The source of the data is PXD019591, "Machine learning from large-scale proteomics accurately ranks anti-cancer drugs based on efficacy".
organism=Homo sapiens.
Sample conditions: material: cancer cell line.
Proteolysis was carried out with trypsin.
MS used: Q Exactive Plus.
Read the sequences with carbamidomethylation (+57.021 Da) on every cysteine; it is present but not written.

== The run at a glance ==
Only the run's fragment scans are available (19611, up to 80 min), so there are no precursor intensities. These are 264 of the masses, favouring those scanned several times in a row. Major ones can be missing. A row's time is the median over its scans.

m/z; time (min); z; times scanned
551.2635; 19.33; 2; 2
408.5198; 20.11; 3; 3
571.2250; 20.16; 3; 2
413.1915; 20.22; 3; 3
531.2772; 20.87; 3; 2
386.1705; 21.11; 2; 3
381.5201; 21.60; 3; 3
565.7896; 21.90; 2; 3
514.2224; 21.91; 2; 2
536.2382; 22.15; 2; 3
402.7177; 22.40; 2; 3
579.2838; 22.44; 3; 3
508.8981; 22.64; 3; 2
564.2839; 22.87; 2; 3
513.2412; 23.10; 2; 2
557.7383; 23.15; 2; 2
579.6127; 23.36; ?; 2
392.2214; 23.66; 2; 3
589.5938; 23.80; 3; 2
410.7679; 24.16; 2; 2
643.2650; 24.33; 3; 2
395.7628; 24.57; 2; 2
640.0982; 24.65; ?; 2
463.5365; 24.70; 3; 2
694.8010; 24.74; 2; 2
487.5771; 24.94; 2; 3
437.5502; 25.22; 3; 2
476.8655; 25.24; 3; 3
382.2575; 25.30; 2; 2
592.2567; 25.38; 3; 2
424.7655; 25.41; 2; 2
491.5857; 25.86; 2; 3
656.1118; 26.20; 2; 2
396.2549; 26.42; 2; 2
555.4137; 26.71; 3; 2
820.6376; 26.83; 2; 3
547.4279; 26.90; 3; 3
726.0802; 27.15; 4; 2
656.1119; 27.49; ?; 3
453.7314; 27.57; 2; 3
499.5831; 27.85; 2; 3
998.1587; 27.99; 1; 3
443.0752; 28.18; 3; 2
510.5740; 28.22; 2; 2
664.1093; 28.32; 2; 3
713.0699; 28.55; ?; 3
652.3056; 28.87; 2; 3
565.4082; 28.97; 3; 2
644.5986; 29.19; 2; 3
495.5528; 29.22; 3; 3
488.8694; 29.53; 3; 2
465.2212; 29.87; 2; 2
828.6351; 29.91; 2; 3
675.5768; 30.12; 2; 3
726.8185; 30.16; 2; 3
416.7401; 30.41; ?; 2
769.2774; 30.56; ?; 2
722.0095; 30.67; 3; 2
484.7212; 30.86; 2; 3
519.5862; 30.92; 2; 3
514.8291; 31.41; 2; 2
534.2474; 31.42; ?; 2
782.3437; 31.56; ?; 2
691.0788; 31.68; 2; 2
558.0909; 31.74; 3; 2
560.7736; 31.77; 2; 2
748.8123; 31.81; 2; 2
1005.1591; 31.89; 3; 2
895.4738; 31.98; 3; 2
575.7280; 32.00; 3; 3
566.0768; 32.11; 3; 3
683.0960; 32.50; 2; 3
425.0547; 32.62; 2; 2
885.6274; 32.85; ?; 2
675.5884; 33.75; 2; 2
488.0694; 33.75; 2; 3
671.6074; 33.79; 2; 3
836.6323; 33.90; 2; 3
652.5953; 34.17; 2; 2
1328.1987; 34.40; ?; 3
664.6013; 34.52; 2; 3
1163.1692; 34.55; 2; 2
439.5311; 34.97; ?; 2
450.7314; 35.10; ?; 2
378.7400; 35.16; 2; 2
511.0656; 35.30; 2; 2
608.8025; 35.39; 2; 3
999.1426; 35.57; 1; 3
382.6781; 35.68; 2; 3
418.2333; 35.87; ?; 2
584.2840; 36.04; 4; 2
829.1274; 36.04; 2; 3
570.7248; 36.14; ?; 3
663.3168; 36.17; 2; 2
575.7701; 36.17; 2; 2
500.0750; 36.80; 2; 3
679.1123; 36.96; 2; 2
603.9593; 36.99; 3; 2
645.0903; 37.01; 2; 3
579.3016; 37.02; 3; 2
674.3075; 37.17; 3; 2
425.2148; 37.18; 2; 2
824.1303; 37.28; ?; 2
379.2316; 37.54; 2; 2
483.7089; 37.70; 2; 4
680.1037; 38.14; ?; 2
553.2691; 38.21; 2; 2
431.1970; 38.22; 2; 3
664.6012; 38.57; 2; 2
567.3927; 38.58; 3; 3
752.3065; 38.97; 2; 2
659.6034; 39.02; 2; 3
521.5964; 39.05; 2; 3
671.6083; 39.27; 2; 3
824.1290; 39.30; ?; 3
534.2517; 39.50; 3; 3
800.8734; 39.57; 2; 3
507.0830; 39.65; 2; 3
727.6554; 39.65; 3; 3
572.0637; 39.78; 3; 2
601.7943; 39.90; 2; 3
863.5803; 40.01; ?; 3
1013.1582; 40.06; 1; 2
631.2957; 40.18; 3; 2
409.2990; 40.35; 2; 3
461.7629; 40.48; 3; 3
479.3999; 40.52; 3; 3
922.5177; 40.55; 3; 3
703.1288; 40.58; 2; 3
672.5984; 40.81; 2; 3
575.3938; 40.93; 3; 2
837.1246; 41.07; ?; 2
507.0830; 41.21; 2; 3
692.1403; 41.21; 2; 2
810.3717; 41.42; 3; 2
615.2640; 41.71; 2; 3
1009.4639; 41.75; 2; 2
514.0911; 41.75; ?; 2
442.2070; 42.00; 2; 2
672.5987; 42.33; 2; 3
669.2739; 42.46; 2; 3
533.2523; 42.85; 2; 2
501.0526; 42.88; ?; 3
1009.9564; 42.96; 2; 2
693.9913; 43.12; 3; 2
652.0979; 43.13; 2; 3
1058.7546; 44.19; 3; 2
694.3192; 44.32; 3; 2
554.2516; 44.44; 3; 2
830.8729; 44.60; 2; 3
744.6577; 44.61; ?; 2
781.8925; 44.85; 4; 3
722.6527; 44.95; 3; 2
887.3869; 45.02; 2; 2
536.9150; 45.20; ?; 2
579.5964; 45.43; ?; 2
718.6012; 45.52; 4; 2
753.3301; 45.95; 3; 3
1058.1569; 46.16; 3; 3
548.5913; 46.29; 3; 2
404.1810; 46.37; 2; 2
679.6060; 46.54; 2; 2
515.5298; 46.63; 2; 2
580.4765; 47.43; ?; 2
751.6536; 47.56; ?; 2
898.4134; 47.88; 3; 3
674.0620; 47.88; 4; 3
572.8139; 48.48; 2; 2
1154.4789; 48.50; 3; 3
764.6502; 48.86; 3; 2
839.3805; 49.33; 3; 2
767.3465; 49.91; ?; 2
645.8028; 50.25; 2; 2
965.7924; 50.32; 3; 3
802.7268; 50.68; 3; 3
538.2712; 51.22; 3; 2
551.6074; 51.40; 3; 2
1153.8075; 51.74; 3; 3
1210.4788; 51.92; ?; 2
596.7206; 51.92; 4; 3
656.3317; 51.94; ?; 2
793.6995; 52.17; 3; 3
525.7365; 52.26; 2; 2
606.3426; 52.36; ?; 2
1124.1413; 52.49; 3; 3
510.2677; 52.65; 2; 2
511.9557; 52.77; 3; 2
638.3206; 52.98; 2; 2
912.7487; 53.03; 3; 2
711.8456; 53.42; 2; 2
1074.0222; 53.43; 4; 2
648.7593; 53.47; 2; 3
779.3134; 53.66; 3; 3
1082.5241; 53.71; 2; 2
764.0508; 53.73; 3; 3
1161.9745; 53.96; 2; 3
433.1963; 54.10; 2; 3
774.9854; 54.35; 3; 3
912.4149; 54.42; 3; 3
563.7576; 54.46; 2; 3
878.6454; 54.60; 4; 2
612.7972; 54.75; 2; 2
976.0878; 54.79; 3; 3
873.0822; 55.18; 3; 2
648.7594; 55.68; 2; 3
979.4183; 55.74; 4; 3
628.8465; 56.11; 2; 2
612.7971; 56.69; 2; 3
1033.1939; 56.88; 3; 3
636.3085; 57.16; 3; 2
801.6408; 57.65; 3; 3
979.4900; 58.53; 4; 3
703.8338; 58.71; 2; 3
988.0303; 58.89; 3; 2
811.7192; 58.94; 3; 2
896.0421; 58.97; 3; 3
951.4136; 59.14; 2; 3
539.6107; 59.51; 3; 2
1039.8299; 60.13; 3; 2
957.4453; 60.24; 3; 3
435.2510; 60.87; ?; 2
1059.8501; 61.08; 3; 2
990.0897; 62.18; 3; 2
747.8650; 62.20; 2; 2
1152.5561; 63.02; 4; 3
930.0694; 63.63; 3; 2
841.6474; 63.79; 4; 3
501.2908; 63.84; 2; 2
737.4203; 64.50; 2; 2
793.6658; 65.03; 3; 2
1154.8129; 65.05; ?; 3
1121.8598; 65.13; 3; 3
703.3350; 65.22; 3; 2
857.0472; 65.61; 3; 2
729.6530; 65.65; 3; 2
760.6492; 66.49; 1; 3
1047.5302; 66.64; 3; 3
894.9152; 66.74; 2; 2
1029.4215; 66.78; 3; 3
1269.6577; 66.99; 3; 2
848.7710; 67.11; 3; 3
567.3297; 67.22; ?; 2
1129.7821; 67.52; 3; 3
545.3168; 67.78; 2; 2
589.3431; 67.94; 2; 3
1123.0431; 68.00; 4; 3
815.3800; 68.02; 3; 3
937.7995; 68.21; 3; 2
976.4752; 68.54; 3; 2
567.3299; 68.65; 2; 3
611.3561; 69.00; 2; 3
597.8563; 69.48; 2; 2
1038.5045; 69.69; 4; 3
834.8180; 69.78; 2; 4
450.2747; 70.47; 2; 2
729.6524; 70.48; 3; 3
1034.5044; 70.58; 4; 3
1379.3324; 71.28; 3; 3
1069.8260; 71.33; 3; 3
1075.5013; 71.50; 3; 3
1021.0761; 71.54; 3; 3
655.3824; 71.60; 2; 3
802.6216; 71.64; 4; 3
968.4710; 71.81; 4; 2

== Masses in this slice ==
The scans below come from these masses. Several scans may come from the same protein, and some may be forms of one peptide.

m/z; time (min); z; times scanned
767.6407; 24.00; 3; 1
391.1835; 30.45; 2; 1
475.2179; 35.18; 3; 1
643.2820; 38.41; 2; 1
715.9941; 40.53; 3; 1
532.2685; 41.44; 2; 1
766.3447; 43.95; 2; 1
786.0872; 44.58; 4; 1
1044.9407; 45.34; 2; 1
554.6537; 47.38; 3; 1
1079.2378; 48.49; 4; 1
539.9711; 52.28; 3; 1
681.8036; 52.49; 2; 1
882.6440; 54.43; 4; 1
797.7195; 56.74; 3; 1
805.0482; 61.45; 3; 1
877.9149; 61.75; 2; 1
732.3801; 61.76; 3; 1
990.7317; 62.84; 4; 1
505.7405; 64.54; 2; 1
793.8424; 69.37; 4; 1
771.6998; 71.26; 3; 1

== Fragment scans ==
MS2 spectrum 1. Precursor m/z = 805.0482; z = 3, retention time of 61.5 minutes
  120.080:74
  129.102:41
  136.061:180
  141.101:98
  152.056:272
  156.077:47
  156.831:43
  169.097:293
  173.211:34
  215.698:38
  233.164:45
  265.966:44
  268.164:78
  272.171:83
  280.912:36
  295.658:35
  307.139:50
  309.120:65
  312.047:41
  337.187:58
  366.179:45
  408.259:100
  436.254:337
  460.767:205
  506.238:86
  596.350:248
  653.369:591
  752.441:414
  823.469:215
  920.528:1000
Best match: VS[Phospho]PGLPS[Phospho]PNLENGAPAVGPVQPR
Conf.: high
Labelled peaks: 169.097 b2-H3PO4; 268.164 int(PGL); 272.171 y2; 436.254 b5-H3PO4; 460.767 y9²⁺; 596.350 y5; 653.369 y6; 752.441 y7; 823.469 y8; 920.528 y9

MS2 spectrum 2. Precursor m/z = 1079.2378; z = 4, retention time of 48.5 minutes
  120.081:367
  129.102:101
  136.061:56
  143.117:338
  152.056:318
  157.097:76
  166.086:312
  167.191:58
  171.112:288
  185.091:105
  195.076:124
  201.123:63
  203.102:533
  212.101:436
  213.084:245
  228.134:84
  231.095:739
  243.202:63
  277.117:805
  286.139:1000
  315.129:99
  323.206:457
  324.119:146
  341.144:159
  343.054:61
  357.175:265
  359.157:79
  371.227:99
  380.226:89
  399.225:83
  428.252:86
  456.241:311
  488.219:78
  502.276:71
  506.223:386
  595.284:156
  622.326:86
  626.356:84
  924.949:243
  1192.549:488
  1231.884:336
Best match: AVDLGPPKPSDQETGEQVS[Phospho]SPSSHPALHTTTEDSAGVQTEF
Conf.: very low
Labelled peaks: 120.081 imm(F); 129.102 int(GV-CO); 143.117 a2; 157.097 int(GV); 166.086 y1; 171.112 b2; 185.091 int(PS); 203.102 int(TT); 213.084 int(ET-H2O); 228.134 int(QV); 231.095 int(ET); 277.117 y2-H2O; 286.139 b3; 315.129 int(GEQ); 323.206 int(PPK); 341.144 int(QET-H2O); 357.175 int(EQV); 359.157 int(QET); 371.227 a4; 380.226 int(GPPK); 399.225 b4; 428.252 a5; 456.241 b5; 506.223 y4-H2O; 924.949 b18²⁺

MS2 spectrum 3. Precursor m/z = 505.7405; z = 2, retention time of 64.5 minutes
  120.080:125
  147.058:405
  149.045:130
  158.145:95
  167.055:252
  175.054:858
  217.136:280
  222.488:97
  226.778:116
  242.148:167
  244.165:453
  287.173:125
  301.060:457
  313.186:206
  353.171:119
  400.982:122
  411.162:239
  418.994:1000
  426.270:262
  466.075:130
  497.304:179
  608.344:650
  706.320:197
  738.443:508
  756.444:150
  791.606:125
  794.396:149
Best match: VT[Phospho]KPCTPK
Conf.: very low
Close rivals: VTKPCT[Phospho]PK (very low)
Too few site-determining ions to place the modification firmly.
Labelled peaks for the leading candidate: 244.165 y2

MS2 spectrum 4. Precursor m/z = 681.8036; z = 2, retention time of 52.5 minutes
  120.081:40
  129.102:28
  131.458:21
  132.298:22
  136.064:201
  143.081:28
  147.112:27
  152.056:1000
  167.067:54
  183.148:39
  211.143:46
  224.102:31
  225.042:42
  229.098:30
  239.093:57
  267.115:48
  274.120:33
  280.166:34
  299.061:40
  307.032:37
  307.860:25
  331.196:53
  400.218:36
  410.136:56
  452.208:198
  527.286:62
Best match: AAMYDIISS[Phospho]PSK
Conf.: moderate
Close rivals: AAMYDIIS[Phospho]SPSK (very low)
Too few site-determining ions to place the modification firmly.
Labelled peaks for the leading candidate: 129.102 y1-H2O; 143.081 b2; 147.112 y1; 274.120 b3; 331.196 y3; 400.218 y4-H3PO4

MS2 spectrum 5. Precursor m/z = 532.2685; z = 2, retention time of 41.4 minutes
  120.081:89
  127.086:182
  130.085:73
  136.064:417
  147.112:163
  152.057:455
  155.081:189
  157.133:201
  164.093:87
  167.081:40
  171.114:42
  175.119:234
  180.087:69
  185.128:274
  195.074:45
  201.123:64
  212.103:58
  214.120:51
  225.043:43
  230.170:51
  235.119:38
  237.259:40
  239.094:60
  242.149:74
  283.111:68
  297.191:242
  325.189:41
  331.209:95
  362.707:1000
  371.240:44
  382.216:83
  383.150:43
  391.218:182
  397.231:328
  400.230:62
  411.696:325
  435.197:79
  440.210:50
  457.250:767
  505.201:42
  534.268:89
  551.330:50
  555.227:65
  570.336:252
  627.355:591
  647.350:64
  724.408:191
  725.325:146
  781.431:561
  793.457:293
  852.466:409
Best match: IAGPGLGS[Phospho]GVR
Conf.: very high
Labelled peaks: 127.086 int(GP-CO); 155.081 int(GP); 157.133 a2; 171.114 int(GL); 175.119 y1; 185.128 b2; 212.103 int(GPG); 242.149 b3; 325.189 int(GPGL); 331.209 y3; 362.707 y8-H3PO4²⁺; 391.218 y9-H3PO4²⁺; 400.230 y4-H3PO4; 411.696 y8²⁺; 440.210 y9²⁺; 457.250 y5-H3PO4; 555.227 y5; 570.336 y6-H3PO4; 627.355 y7-H3PO4; 724.408 y8-H3PO4; 725.325 y7; 781.431 y9-H3PO4; 852.466 y10-H3PO4

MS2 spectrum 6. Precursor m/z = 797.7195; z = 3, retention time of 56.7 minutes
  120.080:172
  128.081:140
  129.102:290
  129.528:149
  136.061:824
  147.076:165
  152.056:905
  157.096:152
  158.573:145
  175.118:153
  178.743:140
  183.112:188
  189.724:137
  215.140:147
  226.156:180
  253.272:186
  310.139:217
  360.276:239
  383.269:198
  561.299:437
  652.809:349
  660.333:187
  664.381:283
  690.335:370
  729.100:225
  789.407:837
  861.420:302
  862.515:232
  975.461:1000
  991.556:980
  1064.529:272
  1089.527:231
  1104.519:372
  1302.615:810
Best match: DRLPS[Phospho]IVVEPTEGEVESGELR
Conf.: very high
Labelled peaks: 175.118 y1; 561.299 y5; 664.381 b6-H3PO4; 690.335 y6; 789.407 y7; 861.420 b7; 862.515 b8-H3PO4; 975.461 y9; 991.556 b9-H3PO4; 1089.527 b9; 1104.519 y10; 1302.615 y12

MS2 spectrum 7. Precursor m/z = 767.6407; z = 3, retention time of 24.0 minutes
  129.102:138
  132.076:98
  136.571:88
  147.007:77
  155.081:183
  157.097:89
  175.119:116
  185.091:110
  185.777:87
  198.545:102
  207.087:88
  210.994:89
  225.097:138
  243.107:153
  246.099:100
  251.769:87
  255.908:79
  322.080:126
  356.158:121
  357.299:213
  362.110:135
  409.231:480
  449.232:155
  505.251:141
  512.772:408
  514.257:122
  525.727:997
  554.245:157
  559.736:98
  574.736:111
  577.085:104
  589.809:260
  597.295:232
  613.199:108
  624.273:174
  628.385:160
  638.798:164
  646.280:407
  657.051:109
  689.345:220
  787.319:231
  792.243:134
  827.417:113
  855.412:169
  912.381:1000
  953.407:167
Best match: HSTPSNSSNPSGPPS[Phospho]PNS[Phospho]PHR
Conf.: high
Labelled peaks: 155.081 int(GP); 157.097 int(PS-CO); 175.119 y1; 185.091 int(PS); 207.087 b2-H2O; 225.097 b2; 356.158 b7²⁺; 362.110 int(PPS[Phospho]); 409.231 y3; 525.727 y9-H3PO4²⁺; 554.245 y10-H3PO4²⁺; 624.273 b6; 646.280 y12-H3PO4²⁺; 689.345 y6-H3PO4; 787.319 y6; 912.381 b9; 953.407 y8-H3PO4

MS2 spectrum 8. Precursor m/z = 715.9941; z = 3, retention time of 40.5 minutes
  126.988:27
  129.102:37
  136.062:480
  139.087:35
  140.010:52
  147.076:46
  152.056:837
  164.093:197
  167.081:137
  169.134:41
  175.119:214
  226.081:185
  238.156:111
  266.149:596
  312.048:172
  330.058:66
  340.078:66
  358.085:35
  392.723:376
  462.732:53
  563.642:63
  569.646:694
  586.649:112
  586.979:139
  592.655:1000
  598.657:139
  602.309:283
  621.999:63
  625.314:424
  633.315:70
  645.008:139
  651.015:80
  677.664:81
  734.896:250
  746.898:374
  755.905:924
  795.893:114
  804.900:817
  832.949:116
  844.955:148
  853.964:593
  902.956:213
Best match: SSS[Phospho]PVTELASRS[Phospho]PIRQDR
Conf.: low
Close rivals: S[Phospho]SSPVTELASRS[Phospho]PIRQDR (very low); SS[Phospho]SPVTELASRS[Phospho]PIRQDR (very low)
Too few site-determining ions to place the modification firmly.
Labelled peaks for the leading candidate: 147.076 a2; 175.119 y1; 392.723 y6²⁺; 602.309 y15³⁺; 633.315 y10²⁺; 755.905 y13-H3PO4²⁺; 795.893 y13-H2O²⁺; 804.900 y13²⁺; 853.964 y15-H3PO4²⁺; 902.956 y15²⁺

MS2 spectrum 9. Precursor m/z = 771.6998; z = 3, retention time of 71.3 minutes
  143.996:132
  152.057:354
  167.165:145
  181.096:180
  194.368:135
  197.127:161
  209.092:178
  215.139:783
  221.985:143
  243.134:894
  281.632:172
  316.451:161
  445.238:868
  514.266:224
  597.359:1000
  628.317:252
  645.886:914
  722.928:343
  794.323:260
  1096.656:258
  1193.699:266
Best match: ELLVSALQELESSTSNS[Phospho]PSNK
Conf.: moderate
Labelled peaks: 215.139 a2; 243.134 b2; 445.238 y4; 514.266 y5-H3PO4; 628.317 y6-H3PO4; 794.323 y14²⁺

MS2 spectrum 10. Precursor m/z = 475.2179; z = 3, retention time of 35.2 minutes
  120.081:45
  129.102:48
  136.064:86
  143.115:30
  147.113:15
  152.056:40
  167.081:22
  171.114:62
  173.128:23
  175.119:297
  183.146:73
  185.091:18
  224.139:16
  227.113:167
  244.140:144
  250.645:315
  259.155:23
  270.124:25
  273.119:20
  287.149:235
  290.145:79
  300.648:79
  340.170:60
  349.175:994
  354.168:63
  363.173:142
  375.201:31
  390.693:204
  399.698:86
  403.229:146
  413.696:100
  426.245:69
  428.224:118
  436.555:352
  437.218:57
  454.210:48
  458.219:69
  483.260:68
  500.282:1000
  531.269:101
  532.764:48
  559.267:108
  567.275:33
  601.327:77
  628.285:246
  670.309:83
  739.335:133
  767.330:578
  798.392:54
Best match: SRPSMS[Phospho]PTPLDR
Conf.: very high
Labelled peaks: 167.081 int(PS-H2O); 175.119 y1; 185.091 int(PS); 227.113 b2-NH3; 244.140 b2; 250.645 y4²⁺; 273.119 y2-NH3; 290.145 y2; 363.173 b7-H3PO4²⁺; 403.229 y3; 413.696 b8-H3PO4²⁺; 428.224 b4; 483.260 y4-NH3; 500.282 y4; 531.269 a5; 559.267 b5; 601.327 y5; 628.285 b6-H3PO4

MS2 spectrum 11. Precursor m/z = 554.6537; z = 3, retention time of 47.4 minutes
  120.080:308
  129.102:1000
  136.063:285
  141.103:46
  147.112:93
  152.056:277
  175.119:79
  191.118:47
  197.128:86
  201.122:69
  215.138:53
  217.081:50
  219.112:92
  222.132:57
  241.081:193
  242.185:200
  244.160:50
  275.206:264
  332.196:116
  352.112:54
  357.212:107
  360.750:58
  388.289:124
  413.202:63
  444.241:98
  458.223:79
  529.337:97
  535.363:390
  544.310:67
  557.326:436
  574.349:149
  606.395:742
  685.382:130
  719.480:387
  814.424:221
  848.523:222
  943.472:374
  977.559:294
Best match: KVESLQEEIAFLKK
Conf.: very high
Labelled peaks: 120.080 imm(F); 129.102 y1-H2O; 147.112 y1; 191.118 int(AF-CO); 201.122 int(SL); 217.081 int(ES); 219.112 int(AF); 242.185 int(LK); 275.206 y2; 332.196 int(IAF); 357.212 b3; 388.289 y3; 444.241 b4; 458.223 int(ESLQ); 535.363 y4; 544.310 y9-H2O²⁺; 557.326 b5; 606.395 y5; 685.382 b6; 719.480 y6; 814.424 b7; 848.523 y7; 943.472 b8; 977.559 y8

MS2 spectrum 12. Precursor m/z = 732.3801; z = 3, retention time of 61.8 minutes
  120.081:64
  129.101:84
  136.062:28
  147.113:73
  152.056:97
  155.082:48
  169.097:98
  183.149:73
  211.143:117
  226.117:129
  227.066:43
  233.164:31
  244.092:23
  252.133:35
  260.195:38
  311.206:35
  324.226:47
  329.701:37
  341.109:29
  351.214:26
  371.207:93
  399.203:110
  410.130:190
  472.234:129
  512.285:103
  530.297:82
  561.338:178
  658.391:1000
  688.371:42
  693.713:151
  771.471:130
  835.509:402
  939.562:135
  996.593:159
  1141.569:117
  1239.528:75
Best match: QDDS[Phospho]PPRPIIGPALPPGFIK
Conf.: high
Labelled peaks: 120.081 imm(F); 129.101 y1-H2O; 147.113 y1; 155.082 int(GP); 169.097 int(PA); 183.149 int(PI-CO); 211.143 int(PI); 226.117 int(GPA); 227.066 b2-NH3; 244.092 b2; 252.133 int(PPG); 260.195 y2; 324.226 int(PII); 329.701 y6²⁺; 341.109 b3-H2O; 351.214 int(PPR); 399.203 int(PPGF); 512.285 int(PPGFI); 561.338 y5; 658.391 y6; 771.471 y7; 835.509 y16²⁺; 939.562 y9; 996.593 y10; 1239.528 b11-NH3

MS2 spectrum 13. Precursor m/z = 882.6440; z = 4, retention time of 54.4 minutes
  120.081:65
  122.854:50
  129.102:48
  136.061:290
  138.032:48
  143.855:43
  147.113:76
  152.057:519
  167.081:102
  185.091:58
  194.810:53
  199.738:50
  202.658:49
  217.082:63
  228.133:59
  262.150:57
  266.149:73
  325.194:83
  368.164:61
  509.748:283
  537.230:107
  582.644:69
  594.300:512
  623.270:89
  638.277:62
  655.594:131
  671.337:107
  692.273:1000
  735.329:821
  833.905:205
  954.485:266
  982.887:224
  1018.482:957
Best match: TS[Phospho]RPGRWPWQCSLQS[Phospho]EPSGHICGCVLIAK
Conf.: very low
Close rivals: T[Phospho]SRPGRWPWQCSLQS[Phospho]EPSGHICGCVLIAK (very low); TS[Phospho]RPGRWPWQCSLQSEPS[Phospho]GHICGCVLIAK (very low); T[Phospho]SRPGRWPWQCSLQSEPS[Phospho]GHICGCVLIAK (very low)
Too few site-determining ions to place the modification firmly.
Labelled peaks for the leading candidate: 129.102 y1-H2O; 147.113 y1; 368.164 b6²⁺; 735.329 b6; 1018.482 y18²⁺

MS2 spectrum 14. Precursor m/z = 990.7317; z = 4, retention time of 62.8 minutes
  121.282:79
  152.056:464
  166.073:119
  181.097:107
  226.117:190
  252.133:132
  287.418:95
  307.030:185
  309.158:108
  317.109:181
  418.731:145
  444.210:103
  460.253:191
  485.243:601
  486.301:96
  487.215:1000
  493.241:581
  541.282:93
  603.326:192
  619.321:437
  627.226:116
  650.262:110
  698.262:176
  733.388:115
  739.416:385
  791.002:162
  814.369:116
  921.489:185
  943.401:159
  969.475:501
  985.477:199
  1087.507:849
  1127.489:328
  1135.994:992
Best match: QQEEEAVELQPPPPAPLS[Phospho]PPPPAPTAPQPPGDPLM[Oxidation]SR with an M+1 precursor
Conf.: low
Close rivals: QQEEEAVELQPPPPAPLSPPPPAPT[Phospho]APQPPGDPLM[Oxidation]SR with an M+1 precursor (very low)
Too few site-determining ions to place the modification firmly.
Labelled peaks for the leading candidate: 493.241 y9²⁺; 619.321 y5; 627.226 b5-NH3; 698.262 b6-NH3; 943.401 b8; 985.477 y9

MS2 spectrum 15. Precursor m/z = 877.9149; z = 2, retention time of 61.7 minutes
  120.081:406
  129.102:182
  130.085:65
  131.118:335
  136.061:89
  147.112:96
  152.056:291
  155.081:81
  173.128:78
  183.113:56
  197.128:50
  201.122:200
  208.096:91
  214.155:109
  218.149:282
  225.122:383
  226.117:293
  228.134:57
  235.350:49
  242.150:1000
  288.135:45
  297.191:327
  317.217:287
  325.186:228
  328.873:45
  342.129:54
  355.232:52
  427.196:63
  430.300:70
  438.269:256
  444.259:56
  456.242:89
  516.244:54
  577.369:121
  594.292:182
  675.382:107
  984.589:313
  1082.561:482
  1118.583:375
Best match: LQLDS[Phospho]PEDAEFIVAK
Conf.: very high
Labelled peaks: 120.081 imm(F); 129.102 y1-H2O; 130.085 y1-NH3; 147.112 y1; 201.122 y2-NH3; 214.155 a2; 218.149 y2; 225.122 b2-NH3; 242.150 b2; 317.217 y3; 342.129 int(PED); 355.232 b3; 430.300 y4; 577.369 y5

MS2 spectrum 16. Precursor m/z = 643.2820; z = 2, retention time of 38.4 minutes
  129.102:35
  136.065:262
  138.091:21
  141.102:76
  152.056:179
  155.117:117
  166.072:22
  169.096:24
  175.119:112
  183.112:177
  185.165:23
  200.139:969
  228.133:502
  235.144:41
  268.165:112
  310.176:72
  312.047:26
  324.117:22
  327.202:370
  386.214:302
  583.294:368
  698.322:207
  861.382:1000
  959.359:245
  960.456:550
Best match: NLVYDQS[Phospho]PNR
Conf.: very high
Labelled peaks: 175.119 y1; 200.139 a2; 228.133 b2; 310.176 b3-NH3; 327.202 b3; 386.214 y3; 583.294 y5-H3PO4; 698.322 y6-H3PO4; 861.382 y7-H3PO4; 959.359 y7; 960.456 y8-H3PO4

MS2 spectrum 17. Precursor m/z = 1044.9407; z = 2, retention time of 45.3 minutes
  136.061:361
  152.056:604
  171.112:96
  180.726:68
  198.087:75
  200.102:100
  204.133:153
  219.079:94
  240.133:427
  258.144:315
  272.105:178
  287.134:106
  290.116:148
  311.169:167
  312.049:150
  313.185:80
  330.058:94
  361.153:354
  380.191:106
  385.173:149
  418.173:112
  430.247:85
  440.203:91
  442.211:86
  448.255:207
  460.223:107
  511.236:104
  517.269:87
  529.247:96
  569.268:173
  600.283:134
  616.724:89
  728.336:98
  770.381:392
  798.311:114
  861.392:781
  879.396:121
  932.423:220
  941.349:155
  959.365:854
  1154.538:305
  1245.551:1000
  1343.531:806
Best match: VASMAQSAPSEAPSCS[Phospho]PFGK
Conf.: high
Labelled peaks: 171.112 b2; 200.102 int(AQ); 204.133 y2; 219.079 int(SM); 240.133 b3-H2O; 258.144 b3; 272.105 int(ASM-H2O); 287.134 int(AQS); 290.116 int(ASM); 361.153 int(ASMA); 385.173 int(APSE); 418.173 int(SMAQ); 442.211 b5-H2O; 448.255 y4; 460.223 b5; 728.336 b8-H2O; 861.392 y8-H3PO4; 932.423 y9-H3PO4; 941.349 y8-H2O; 959.365 y8; 1245.551 y12-H3PO4; 1343.531 y12

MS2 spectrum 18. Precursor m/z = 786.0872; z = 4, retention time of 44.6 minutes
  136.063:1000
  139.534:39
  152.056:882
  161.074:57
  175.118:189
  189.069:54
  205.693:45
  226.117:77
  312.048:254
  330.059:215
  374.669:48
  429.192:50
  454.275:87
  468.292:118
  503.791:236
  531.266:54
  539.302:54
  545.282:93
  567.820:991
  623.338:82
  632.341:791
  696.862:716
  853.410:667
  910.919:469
Best match: GMAYGHIDSYGADDS[Phospho]EEEGAGPVERPPVR
Conf.: high
Labelled peaks: 161.074 a2; 175.118 y1; 189.069 b2; 226.117 int(AGP); 468.292 y4; 503.791 y9²⁺; 567.820 y11²⁺; 623.338 y12-H2O²⁺; 632.341 y12²⁺; 696.862 y13²⁺; 853.410 y16-H3PO4²⁺; 910.919 y17-H3PO4²⁺

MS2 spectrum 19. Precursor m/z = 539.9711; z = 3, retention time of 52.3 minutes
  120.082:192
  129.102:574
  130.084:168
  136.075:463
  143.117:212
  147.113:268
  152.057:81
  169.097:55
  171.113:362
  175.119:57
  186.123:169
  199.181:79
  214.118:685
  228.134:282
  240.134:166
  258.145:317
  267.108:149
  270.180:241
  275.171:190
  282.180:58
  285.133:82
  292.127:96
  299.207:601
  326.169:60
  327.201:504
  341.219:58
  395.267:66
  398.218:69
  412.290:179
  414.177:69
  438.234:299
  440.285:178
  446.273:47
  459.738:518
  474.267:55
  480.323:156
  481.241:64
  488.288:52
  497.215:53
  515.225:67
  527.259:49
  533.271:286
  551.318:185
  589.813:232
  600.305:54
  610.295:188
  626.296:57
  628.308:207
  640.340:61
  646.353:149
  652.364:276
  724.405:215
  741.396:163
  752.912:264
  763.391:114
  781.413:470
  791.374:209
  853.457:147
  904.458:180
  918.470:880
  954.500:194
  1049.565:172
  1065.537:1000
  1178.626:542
Best match: IINVLAAVKS[Phospho]VGEPK
Conf.: high
Labelled peaks: 129.102 y1-H2O; 130.084 y1-NH3; 147.113 y1; 199.181 a2; 299.207 int(AVK); 327.201 int(INV); 341.219 b3; 412.290 a4; 440.285 b4; 533.271 y10²⁺; 589.813 y11²⁺; 752.912 y14²⁺; 1065.537 y10; 1178.626 y11

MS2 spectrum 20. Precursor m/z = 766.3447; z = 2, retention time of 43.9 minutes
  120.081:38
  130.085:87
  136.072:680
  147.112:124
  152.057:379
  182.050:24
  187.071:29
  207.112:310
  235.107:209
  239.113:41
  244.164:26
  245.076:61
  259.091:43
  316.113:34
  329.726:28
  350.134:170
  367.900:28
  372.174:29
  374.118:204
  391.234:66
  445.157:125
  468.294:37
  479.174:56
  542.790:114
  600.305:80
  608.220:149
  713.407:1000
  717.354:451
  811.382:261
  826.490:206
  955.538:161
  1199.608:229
Best match: YADEEIPRS[Phospho]PFK
Conf.: very high
Labelled peaks: 120.081 imm(F); 130.085 y1-NH3; 147.112 y1; 187.071 int(AD); 207.112 a2; 235.107 b2; 245.076 int(DE); 259.091 int(EE); 316.113 int(ADE); 350.134 b3; 372.174 int(EEI); 374.118 int(DEE); 391.234 y3; 445.157 int(ADEE); 479.174 b4; 542.790 y9-H3PO4²⁺; 600.305 y10-H3PO4²⁺; 608.220 b5; 713.407 y6-H3PO4; 717.354 prec-H3PO4²⁺; 811.382 y6; 826.490 y7-H3PO4; 955.538 y8-H3PO4; 1199.608 y10-H3PO4

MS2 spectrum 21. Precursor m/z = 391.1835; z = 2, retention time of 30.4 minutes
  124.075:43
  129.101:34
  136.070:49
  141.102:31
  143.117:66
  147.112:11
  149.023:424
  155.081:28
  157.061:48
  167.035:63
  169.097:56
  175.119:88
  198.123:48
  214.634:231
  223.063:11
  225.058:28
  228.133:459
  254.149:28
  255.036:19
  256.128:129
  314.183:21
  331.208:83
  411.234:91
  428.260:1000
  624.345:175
Best match: SS[Phospho]VPGVR
Conf.: low
Close rivals: S[Phospho]SVPGVR (very low)
Too few site-determining ions to place the modification firmly.
Labelled peaks for the leading candidate: 155.081 int(PG); 157.061 b2-H3PO4; 175.119 y1; 214.634 y4²⁺; 254.149 int(VPG); 255.036 b2; 256.128 b3-H3PO4; 314.183 y3-NH3; 331.208 y3; 411.234 y4-NH3; 428.260 y4

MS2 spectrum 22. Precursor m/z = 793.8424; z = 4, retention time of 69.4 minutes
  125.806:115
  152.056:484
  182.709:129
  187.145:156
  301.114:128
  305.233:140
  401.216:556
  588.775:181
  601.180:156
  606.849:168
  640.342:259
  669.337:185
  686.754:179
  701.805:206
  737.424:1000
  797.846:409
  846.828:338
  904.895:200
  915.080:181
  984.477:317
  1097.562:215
Best match: DSLLDGHFVLATLSDTDSHS[Phospho]QDLGS[Phospho]PER
Conf.: very low
Close rivals: DSLLDGHFVLATLSDTDS[Phospho]HSQDLGS[Phospho]PER (very low); DSLLDGHFVLATLS[Phospho]DTDSHSQDLGS[Phospho]PER (very low); DSLLDGHFVLATLSDT[Phospho]DSHSQDLGS[Phospho]PER (very low)
Too few site-determining ions to place the modification firmly.
Labelled peaks for the leading candidate: 401.216 y3; 640.342 y6-H3PO4; 686.754 y11²⁺; 846.828 y15-H3PO4²⁺; 984.477 b9; 1097.562 b10

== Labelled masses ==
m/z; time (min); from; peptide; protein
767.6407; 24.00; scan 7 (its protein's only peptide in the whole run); HSTPSNSSNPSGPPS[Phospho]PNS[Phospho]PHR; CDC42BPB (rests on one peptide)
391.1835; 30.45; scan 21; SS[Phospho]VPGVR (only a guess); VIM, if the peptide is right
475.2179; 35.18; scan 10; SRPSMS[Phospho]PTPLDR; SRRM2
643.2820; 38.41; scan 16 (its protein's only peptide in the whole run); NLVYDQS[Phospho]PNR; NDE1 (rests on one peptide)
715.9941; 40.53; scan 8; SSS[Phospho]PVTELASRS[Phospho]PIRQDR (uncertain); SRRM2, if the peptide is right
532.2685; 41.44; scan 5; IAGPGLGS[Phospho]GVR; FLNB
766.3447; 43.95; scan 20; YADEEIPRS[Phospho]PFK; FLNB
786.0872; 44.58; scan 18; GMAYGHIDSYGADDS[Phospho]EEEGAGPVERPPVR; PJA1
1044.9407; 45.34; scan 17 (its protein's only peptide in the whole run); VASMAQSAPSEAPSCS[Phospho]PFGK; MPP1 (rests on one peptide)
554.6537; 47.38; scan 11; KVESLQEEIAFLKK; VIM
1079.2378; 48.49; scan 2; AVDLGPPKPSDQETGEQVS[Phospho]SPSSHPALHTTTEDSAGVQTEF (only a guess); -
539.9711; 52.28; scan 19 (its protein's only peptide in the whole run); IINVLAAVKS[Phospho]VGEPK; MEIOB (rests on one peptide)
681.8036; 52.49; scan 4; AAMYDIISS[Phospho]PSK (site uncertain); NIPBL
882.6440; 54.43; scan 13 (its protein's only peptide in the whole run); TS[Phospho]RPGRWPWQCSLQS[Phospho]EPSGHICGCVLIAK (only a guess); CORIN, if the peptide is right (rests on one peptide)
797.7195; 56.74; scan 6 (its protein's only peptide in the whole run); DRLPS[Phospho]IVVEPTEGEVESGELR; LBH (rests on one peptide)
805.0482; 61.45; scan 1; VS[Phospho]PGLPS[Phospho]PNLENGAPAVGPVQPR; LIMD1
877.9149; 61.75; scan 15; LQLDS[Phospho]PEDAEFIVAK; PSMD3
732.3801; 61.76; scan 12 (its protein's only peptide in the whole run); QDDS[Phospho]PPRPIIGPALPPGFIK; GPALPP1 (rests on one peptide)
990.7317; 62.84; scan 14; QQEEEAVELQPPPPAPLS[Phospho]PPPPAPTAPQPPGDPLM[Oxidation]SR with an M+1 precursor (only a guess); PPP1R18, if the peptide is right
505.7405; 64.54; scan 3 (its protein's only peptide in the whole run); VT[Phospho]KPCTPK (only a guess); MDK, if the peptide is right (rests on one peptide)
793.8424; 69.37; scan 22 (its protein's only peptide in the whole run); DSLLDGHFVLATLSDTDSHS[Phospho]QDLGS[Phospho]PER (only a guess); RAD9A, if the peptide is right (rests on one peptide)
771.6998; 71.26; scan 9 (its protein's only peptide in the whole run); ELLVSALQELESSTSNS[Phospho]PSNK (uncertain); COG1, if the peptide is right (rests on one peptide)

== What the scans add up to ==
- Scans 5 and 20: 2 peptides of Filamin-B (FLNB, O75369). These scans cover residues 1426-1436 and 1497-1508 of its 2602 residues.